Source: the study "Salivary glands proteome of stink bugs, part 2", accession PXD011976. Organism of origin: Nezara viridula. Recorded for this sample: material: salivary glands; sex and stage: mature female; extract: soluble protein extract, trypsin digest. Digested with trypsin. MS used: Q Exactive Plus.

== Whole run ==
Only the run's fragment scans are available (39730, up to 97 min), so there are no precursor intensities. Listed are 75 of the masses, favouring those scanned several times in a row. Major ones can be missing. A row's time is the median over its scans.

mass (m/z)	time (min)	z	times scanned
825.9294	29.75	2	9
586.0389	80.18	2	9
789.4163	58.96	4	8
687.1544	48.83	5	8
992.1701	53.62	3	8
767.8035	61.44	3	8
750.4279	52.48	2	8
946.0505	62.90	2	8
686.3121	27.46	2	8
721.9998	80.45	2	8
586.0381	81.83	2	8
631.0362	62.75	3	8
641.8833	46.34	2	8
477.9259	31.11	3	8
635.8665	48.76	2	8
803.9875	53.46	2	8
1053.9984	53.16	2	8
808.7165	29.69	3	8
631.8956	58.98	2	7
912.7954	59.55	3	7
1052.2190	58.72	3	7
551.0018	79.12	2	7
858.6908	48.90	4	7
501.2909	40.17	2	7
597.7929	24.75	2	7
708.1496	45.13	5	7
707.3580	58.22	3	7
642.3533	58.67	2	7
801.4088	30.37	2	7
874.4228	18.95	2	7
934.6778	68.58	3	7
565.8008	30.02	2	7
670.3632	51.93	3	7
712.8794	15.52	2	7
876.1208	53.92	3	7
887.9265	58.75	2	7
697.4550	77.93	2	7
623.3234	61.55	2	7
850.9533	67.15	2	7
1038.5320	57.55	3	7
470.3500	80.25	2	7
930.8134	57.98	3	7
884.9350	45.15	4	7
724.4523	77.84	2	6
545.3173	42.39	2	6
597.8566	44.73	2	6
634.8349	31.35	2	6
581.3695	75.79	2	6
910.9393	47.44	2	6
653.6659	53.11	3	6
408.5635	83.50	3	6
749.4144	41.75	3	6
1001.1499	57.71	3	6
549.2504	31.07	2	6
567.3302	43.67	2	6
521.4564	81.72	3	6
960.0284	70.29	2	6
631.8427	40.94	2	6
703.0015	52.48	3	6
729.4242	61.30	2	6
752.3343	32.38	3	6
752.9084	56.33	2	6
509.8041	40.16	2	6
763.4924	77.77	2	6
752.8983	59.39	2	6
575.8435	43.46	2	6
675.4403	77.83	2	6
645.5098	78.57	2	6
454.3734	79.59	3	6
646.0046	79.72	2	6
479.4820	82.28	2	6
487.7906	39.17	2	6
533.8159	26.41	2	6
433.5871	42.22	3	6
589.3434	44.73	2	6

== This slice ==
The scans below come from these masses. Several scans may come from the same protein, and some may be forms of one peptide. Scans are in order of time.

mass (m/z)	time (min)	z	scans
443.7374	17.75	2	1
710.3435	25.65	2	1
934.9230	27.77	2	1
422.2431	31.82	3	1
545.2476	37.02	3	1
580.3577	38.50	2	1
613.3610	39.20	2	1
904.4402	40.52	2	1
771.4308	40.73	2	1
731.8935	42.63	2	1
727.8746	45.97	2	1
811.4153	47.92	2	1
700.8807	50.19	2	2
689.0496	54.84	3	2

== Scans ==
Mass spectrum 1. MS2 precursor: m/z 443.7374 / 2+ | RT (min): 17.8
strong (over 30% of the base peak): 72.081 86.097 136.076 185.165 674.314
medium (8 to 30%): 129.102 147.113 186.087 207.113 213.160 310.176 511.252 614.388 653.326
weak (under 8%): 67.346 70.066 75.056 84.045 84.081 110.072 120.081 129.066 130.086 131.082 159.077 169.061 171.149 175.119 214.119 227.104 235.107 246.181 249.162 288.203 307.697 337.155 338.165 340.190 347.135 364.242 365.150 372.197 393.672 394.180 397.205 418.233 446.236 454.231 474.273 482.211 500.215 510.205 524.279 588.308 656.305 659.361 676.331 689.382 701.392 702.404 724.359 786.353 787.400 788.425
Fragment ions: none
Potential peptides: none found

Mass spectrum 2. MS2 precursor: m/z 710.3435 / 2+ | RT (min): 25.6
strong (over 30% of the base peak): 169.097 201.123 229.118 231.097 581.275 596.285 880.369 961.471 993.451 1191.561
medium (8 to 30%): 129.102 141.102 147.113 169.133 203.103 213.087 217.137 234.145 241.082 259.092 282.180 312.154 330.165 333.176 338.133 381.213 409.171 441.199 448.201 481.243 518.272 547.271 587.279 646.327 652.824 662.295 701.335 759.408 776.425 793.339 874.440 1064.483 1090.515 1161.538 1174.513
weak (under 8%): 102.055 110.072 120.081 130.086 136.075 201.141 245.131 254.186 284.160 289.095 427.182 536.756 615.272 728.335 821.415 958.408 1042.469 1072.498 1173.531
Fragment ions:
ion	m/z
imm. E	102.055
imm. H	110.072
imm. F	120.081
y1-H2O	129.102
y1-NH3	130.086
y1	147.113
a2	201.123
int. TE-CO	203.103
int. TE-H2O	213.087
b2	229.118
int. TE	231.097
y2	234.145
b3-H2O	312.154
b3	330.165
y3	381.213
b4-H2O	441.199
y8++	481.243
y4	518.272
y9-H2O++	536.756
y10-H2O++	587.279
y10++	596.285
y5	646.327
y11++	652.824
parent-H2O++	701.335
y6	759.408
y7	874.440
y8	961.471
y9-H2O	1072.498
y9	1090.515
y10	1191.561
Potential peptides:
- DLTESDIQHFSK	99%

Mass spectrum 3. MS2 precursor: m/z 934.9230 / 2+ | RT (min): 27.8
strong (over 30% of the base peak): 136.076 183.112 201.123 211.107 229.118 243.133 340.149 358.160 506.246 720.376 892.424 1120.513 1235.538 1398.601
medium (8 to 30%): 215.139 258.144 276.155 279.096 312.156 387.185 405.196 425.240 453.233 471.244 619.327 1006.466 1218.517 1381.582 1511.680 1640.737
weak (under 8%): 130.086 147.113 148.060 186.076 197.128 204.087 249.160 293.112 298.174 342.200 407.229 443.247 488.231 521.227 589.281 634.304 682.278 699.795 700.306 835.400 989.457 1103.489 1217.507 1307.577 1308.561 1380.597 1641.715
Fragment ions:
ion	m/z
y1-NH3	130.086
imm. Y	136.076
y1	147.113
int. TL-H2O	197.128
a2	201.123
b2-H2O	211.107
int. TL	215.139
b2	229.118
int. EL	243.133
y2-H2O	258.144
y2	276.155
int. YD	279.096
b3-H2O	340.149
int. VEL	342.200
b3	358.160
y3-H2O	387.185
y3	405.196
a4	443.247
b4-H2O	453.233
b4	471.244
y4-H2O	488.231
y4	506.246
int. ELYD	521.227
y5	619.327
b5	634.304
y6	720.376
y7	835.400
y8	892.424
y9	1006.466
y10-NH3	1103.489
y10	1120.513
y11-NH3	1218.517
y11	1235.538
y12-H2O	1380.597
y12-NH3	1381.582
y12	1398.601
y13	1511.680
y14	1640.737
Potential peptides:
- EVELYDNNGDTLTEEK	99%

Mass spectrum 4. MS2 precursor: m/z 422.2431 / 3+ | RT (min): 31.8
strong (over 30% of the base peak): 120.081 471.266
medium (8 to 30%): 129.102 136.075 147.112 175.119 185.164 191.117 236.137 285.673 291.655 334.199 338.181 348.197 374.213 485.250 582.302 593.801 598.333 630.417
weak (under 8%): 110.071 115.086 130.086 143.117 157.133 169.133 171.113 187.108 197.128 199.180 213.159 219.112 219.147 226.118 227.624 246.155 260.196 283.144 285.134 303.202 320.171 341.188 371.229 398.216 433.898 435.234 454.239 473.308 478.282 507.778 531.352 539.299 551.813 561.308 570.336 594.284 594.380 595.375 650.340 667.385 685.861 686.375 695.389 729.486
Fragment ions:
ion	m/z
imm. H	110.071
imm. F	120.081
int. PV-CO	169.133
y1	175.119
int. PV	197.128
int. PQ	226.118
y4-NH3++	227.624
y4++	236.137
y2	246.155
int. HF	285.134
y5++	285.673
b3-H2O	320.171
y6++	334.199
b3	338.181
b6++	348.197
y3	374.213
int. IHF	398.216
y4-NH3	454.239
y4	471.266
b4	485.250
y5	570.336
b5	598.333
y6	667.385
b6	695.389
Potential peptides:
- SIHFIPVPQAR	99%

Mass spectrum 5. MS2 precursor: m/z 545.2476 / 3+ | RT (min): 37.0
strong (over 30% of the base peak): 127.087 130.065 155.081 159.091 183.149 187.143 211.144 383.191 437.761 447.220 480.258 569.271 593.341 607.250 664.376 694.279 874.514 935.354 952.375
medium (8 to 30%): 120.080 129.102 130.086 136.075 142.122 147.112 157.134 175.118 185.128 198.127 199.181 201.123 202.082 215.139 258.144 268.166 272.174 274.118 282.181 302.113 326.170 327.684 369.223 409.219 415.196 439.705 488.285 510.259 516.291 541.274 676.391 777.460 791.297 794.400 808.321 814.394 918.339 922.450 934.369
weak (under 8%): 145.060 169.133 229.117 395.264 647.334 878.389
Fragment ions: none
Potential peptides: unidentified
Some peaks fit a peptide that may have been co-isolated: LTPLAIAYAR [z=2] - y1 175.118, b2 215.139, y3 409.219, y4 480.258, y5 593.341, y6 664.376, y7 777.460, y8 874.514

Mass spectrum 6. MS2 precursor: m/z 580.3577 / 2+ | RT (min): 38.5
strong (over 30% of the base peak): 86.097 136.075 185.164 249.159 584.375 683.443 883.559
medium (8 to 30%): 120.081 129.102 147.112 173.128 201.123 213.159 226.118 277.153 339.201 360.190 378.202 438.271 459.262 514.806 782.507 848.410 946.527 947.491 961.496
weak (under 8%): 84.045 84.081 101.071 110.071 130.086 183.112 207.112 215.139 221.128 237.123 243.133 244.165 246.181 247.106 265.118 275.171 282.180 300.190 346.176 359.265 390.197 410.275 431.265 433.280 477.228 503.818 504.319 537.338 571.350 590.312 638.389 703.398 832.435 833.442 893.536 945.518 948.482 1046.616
Fragment ions:
ion	m/z
imm. Q-NH3	84.045
imm. K-NH3	84.081
imm. L/I	86.097
imm. Q	101.071
y1-H2O	129.102
y1-NH3	130.086
imm. Y	136.075
y1	147.112
int. TV-CO	173.128
int. TV-H2O	183.112
int. TV	201.123
int. PQ	226.118
int. YT-CO	237.123
y2	246.181
int. YT-H2O	247.106
a2	249.159
int. YT	265.118
b2	277.153
int. TVV-H2O	282.180
int. TVV	300.190
int. PQL	339.201
y3	359.265
b3-H2O	360.190
b3	378.202
y8-H2O++	433.280
int. VPQL	438.271
b4-H2O	459.262
y9-H2O++	514.806
parent-H2O++	571.350
y5	584.375
y6	683.443
y7	782.507
y8	883.559
y9	1046.616
Potential peptides:
- LYTVVPQLVK	99%
Looks chimeric with: IVLEILSDQK [z=2] - b2 213.159, y2 275.171, y3 390.197, y4 477.228, y5 590.312, y6 703.398, y7 832.435, y8 945.518

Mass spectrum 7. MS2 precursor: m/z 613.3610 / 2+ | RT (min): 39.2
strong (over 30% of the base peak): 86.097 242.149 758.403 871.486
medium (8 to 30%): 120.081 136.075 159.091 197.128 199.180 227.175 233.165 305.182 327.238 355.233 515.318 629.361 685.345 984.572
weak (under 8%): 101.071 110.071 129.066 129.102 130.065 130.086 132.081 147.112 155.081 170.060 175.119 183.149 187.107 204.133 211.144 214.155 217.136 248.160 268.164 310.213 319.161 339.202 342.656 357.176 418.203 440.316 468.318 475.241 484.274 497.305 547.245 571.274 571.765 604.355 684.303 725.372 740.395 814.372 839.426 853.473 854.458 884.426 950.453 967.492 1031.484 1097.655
Fragment ions:
ion	m/z
imm. L/I	86.097
a2	101.071
b2	129.066
y1-H2O	129.102
y1-NH3	130.086
y1	147.112
int. PL-CO	183.149
int. LI-CO	199.180
int. PL	211.144
a3	214.155
int. LI	227.175
b3	242.149
y2	248.160
int. PLG	268.164
y3	305.182
a4	327.238
b4	355.233
int. LEN	357.176
b5	468.318
y9-NH3++	484.274
y5-H2O	497.305
y5	515.318
parent-H2O++	604.355
y6	629.361
y7-H2O	740.395
y7	758.403
y8-H2O	853.473
y8-NH3	854.458
y8	871.486
y9	984.572
y10	1097.655
Potential peptides:
- GALILENPLGTK	99%

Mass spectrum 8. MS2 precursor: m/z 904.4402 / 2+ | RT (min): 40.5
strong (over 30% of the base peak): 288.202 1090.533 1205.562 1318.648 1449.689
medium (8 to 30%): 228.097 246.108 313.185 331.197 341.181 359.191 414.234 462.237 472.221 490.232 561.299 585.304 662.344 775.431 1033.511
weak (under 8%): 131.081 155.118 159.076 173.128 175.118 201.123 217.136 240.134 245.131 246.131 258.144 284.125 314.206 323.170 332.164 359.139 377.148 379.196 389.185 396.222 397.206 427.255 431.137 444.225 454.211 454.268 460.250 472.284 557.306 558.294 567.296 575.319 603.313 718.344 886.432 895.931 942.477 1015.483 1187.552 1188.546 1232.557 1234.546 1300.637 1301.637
Fragment ions:
ion	m/z
a2	131.081
b2	159.076
int. SI-CO	173.128
y1	175.118
int. SI	201.123
int. IM-CO	217.136
b3-H2O	228.097
int. GSI-H2O	240.134
int. IM	245.131
b3	246.108
int. GSI	258.144
y2	288.202
a4	331.197
int. SIM	332.164
b4-H2O	341.181
b4	359.191
int. GSIM	389.185
int. DGEE	431.137
y8-NH3++	444.225
y4	460.250
a5	462.237
b5-H2O	472.221
b5	490.232
y5	561.299
a6	575.319
b6-H2O	585.304
b6	603.313
y6	662.344
b7	718.344
y7	775.431
parent-NH3++	895.931
y9	1033.511
y10	1090.533
y11-H2O	1187.552
y11-NH3	1188.546
y11	1205.562
y12-H2O	1300.637
y12-H2O isotope	1301.637
y12	1318.648
y13	1449.689
Potential peptides:
- TGSIMIDGEELTTGDLR	99%

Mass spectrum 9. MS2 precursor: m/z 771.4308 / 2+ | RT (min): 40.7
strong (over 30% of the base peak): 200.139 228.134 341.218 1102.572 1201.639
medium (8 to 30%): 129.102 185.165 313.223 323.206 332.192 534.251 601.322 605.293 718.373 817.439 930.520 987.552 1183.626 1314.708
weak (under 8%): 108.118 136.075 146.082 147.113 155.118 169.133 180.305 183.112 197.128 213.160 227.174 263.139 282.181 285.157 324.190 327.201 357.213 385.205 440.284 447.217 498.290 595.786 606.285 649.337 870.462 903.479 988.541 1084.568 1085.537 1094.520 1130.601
Fragment ions:
ion	m/z
y1-H2O	129.102
y1	147.113
int. IV-CO	185.165
a2	200.139
int. IV	213.160
int. LI	227.174
b2	228.134
a3	313.223
b3-H2O	323.206
b3-NH3	324.190
y3	332.192
b3	341.218
int. IVN[Deamidated]G	385.205
b4	440.284
y4	447.217
y5	534.251
y12++	601.322
y6	605.293
y7	718.373
y8	817.439
y9	930.520
y10	987.552
y11-H2O	1084.568
y11-NH3	1085.537
y11	1102.572
y12-H2O	1183.626
y12	1201.639
Potential peptides:
- NLIVN[Deamidated]GLVLASDGQK	99%

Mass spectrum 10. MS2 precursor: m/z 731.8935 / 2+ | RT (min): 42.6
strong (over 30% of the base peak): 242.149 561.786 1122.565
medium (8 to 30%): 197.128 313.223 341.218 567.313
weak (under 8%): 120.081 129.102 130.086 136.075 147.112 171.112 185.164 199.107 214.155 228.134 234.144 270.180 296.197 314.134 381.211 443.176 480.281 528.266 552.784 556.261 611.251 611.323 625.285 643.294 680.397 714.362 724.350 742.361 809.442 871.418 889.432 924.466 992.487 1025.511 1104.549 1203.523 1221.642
Fragment ions:
ion	m/z
imm. F	120.081
y1-H2O	129.102
y1-NH3	130.086
y1	147.112
int. GL	171.112
int. VP	197.128
int. PT	199.107
a3	214.155
y2	234.144
b3	242.149
int. GLV	270.180
a4	313.223
int. PTD	314.134
b4	341.218
y3	381.211
int. PTDE	443.176
y4	480.281
y10-H2O++	552.784
int. PTDEI	556.261
y10++	561.786
y5	567.313
y11++	611.323
int. PTDEIS	643.294
y6	680.397
y7	809.442
y8	924.466
y9	1025.511
y10-H2O	1104.549
y10	1122.565
y11	1221.642
Potential peptides:
- AGLVPTDEISVFSK	99%

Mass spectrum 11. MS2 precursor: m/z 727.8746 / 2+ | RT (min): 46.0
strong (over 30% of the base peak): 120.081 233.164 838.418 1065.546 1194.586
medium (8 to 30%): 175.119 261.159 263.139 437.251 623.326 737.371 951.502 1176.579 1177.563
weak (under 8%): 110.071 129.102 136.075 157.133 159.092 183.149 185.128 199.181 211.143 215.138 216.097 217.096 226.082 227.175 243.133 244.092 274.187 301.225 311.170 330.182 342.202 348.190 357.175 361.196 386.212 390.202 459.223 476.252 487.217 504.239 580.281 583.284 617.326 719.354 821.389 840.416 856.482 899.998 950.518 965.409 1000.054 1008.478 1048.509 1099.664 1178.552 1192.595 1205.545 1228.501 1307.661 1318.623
Fragment ions:
ion	m/z
imm. F	120.081
imm. Y	136.075
imm. W	159.092
y1	175.119
int. LT	215.138
int. TN	216.097
int. EN-H2O	226.082
a2	233.164
int. IE	243.133
int. EN	244.092
b2	261.159
int. YV	263.139
y2	274.187
int. IEN	357.175
b3	390.202
y3	437.251
y7++	476.252
b4-NH3	487.217
b4	504.239
b5	617.326
y4	623.326
parent-NH3++	719.354
y5	737.371
y6-NH3	821.389
y6	838.418
y7	951.502
y8-NH3	1048.509
y8	1065.546
y9-H2O	1176.579
y9-NH3	1177.563
y9	1194.586
y10	1307.661
Potential peptides:
- FIENLTNWYVR	99%

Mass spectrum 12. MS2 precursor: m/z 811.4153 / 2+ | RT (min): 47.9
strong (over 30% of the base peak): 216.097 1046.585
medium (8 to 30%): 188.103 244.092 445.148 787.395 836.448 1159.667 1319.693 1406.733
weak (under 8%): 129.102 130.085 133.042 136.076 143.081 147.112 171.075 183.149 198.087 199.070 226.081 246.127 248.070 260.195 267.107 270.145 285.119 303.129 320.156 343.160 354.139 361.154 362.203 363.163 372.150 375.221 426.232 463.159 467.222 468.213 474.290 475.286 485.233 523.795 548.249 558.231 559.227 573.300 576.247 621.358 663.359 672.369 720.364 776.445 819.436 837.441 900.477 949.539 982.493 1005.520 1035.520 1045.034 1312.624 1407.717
Fragment ions:
ion	m/z
y1-H2O	129.102
y1-NH3	130.085
imm. C(cam)	133.042
y1	147.112
a2	188.103
b2-H2O	198.087
b2-NH3	199.070
b2	216.097
int. SC[Carbamidomethyl]	248.070
y2	260.195
b3-H2O	285.119
b3	303.129
int. SC[Carbamidomethyl]L	361.154
int. SQF	363.163
y3	375.221
int. PISQ	426.232
b4-H2O	445.148
b4	463.159
y4	474.290
y9++	523.795
a5	548.249
b5-H2O	558.231
int. PISQF	573.300
b5	576.247
y5	621.358
int. PISQFV	672.369
y7	836.448
y8	949.539
y9	1046.585
y10	1159.667
y11	1319.693
y12	1406.733
Potential peptides:
- NTSC[Carbamidomethyl]LPISQFVDLK	99%
Looks chimeric with: NEVPPHIFAISDGAYVNMLTNK [z=3] - b2 244.092, b3 343.160, y3 362.203, y4 475.286, y6 720.364, y7 819.436, y8 982.493

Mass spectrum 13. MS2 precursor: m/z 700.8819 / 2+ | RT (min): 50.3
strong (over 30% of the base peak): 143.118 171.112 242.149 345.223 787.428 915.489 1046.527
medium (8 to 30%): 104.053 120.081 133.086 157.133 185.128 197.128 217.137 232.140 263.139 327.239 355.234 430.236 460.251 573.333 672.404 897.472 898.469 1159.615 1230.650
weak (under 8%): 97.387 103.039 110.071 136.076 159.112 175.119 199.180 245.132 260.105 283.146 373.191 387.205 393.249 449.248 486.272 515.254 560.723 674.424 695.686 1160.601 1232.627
Fragment ions:
ion	m/z
imm. M	104.053
a2	143.118
int. AL-CO	157.133
b2	171.112
y1	175.119
int. AL	185.128
int. LM-CO	217.137
y2	232.140
b3	242.149
int. LM	245.132
int. MQ	260.105
a4	327.239
y3	345.223
b4	355.234
int. LMQ	373.191
y4	460.251
b5	486.272
y9-NH3++	515.254
y5	573.333
y6	672.404
y7	787.428
y8-H2O	897.472
y8-NH3	898.469
y8	915.489
y9	1046.527
y10	1159.615
y11	1230.650
Potential peptides:
- AVALMQDVIDLGR	99%

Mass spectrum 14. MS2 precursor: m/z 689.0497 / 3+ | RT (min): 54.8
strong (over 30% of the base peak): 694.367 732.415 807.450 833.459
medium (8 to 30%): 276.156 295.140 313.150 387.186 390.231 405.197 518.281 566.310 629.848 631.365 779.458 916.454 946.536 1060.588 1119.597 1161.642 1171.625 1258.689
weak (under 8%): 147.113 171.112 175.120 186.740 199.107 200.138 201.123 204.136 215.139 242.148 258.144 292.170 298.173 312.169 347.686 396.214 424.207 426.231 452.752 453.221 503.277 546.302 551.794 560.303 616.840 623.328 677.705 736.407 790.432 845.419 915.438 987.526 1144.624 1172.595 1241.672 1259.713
Fragment ions:
ion	m/z
y1	147.113
int. PT-CO	171.112
int. PT	199.107
int. LT	215.139
int. LQ	242.148
y2-H2O	258.144
y2	276.156
int. PTN-H2O	295.140
int. PTN	313.150
b6++	347.686
y3-H2O	387.186
y3	405.197
int. IPTN	426.231
b8++	452.752
b4	453.221
b9++	503.277
y4	518.281
b10-NH3++	551.794
b10++	560.303
b5	566.310
b11++	616.840
int. PFHLQ	623.328
y11++	629.848
y5	631.365
b6	694.367
y6	732.415
a7	779.458
b7-NH3	790.432
b7	807.450
y7	833.459
y8	946.536
b9-H2O	987.526
y9	1060.588
b10	1119.597
y10-NH3	1144.624
y10	1161.642
y11-NH3	1241.672
y11	1258.689
Potential peptides:
- APFHLQIPTNLTTLIEEK	99%

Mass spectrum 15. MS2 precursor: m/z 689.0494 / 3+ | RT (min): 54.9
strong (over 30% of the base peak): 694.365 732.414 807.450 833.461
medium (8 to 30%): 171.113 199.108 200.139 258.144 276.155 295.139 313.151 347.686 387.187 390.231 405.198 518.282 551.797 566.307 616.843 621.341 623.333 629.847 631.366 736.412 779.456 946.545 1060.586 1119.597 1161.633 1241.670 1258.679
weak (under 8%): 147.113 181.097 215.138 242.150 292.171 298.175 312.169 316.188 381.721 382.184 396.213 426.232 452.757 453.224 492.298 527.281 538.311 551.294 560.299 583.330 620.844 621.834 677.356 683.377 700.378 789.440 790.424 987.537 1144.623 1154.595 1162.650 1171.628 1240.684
Same precursor as scan 14 and at about the same time. Recurring here: scan 14's y5, y6, y7, y8, y9, y10, y11 and y11++.
Fragment ions:
ion	m/z
y1	147.113
int. PT-CO	171.113
int. PT-H2O	181.097
int. PT	199.108
int. LT	215.138
int. LQ	242.150
y2-H2O	258.144
y2	276.155
int. PTN-H2O	295.139
int. PTN	313.151
y5++	316.188
b6++	347.686
y3-H2O	387.187
y3	405.198
int. IPTN	426.232
b8++	452.757
b4	453.224
y4	518.282
int. PTNLT	527.281
a5	538.311
b10-H2O++	551.294
b10++	560.299
b5	566.307
b11++	616.843
y11-H2O++	620.844
int. PFHLQ	623.333
y11++	629.847
y5	631.366
parent-NH3+++	683.377
b6	694.365
y6	732.414
int. PFHLQI	736.412
a7	779.456
b7-H2O	789.440
b7-NH3	790.424
b7	807.450
y7	833.461
y8	946.545
b9-H2O	987.537
y9	1060.586
b10	1119.597
y10	1161.633
y11-H2O	1240.684
y11-NH3	1241.670
y11	1258.679
Potential peptides:
- APFHLQIPTNLTTLIEEK	99%

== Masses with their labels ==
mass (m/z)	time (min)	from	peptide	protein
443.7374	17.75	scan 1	not assigned	-
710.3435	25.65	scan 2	DLTESDIQHFSK	Isoleucine--tRNA ligase, cytoplasmic (A0A9P0HGT8)
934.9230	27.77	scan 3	EVELYDNNGDTLTEEK	Isoleucine--tRNA ligase, cytoplasmic (A0A9P0HGT8)
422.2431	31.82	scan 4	SIHFIPVPQAR	Isoleucine--tRNA ligase, cytoplasmic (A0A9P0HGT8)
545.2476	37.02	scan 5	not assigned	-
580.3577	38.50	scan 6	LYTVVPQLVK	Isoleucine--tRNA ligase, cytoplasmic (A0A9P0HGT8)
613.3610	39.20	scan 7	GALILENPLGTK	Isoleucine--tRNA ligase, cytoplasmic (A0A9P0HGT8)
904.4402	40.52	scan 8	TGSIMIDGEELTTGDLR	Isoleucine--tRNA ligase, cytoplasmic (A0A9P0HGT8)
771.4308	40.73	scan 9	NLIVN[Deamidated]GLVLASDGQK	Isoleucine--tRNA ligase, cytoplasmic (A0A9P0HGT8)
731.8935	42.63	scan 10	AGLVPTDEISVFSK	Isoleucine--tRNA ligase, cytoplasmic (A0A9P0HGT8)
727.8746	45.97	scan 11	FIENLTNWYVR	Isoleucine--tRNA ligase, cytoplasmic (A0A9P0HGT8)
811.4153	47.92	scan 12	NTSC[Carbamidomethyl]LPISQFVDLK	Isoleucine--tRNA ligase, cytoplasmic (A0A9P0HGT8)
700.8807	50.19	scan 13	AVALMQDVIDLGR	Isoleucine--tRNA ligase, cytoplasmic (A0A9P0HGT8)
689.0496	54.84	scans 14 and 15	APFHLQIPTNLTTLIEEK	Isoleucine--tRNA ligase, cytoplasmic (A0A9P0HGT8)

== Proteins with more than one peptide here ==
- Scans 2, 3, 4, 6, 7, 8, 9, 10, 11, 12, 13, 14 and 15: 12 peptides of Isoleucine--tRNA ligase, cytoplasmic (NEZAVI_LOCUS10695, A0A9P0HGT8). These scans cover residues 595-609, 724-744, 802-812, 823-835, 920-948, 1005-1018, 1043-1060, 1147-1162, 1184-1197 and 1203-1214 of its 1247 residues.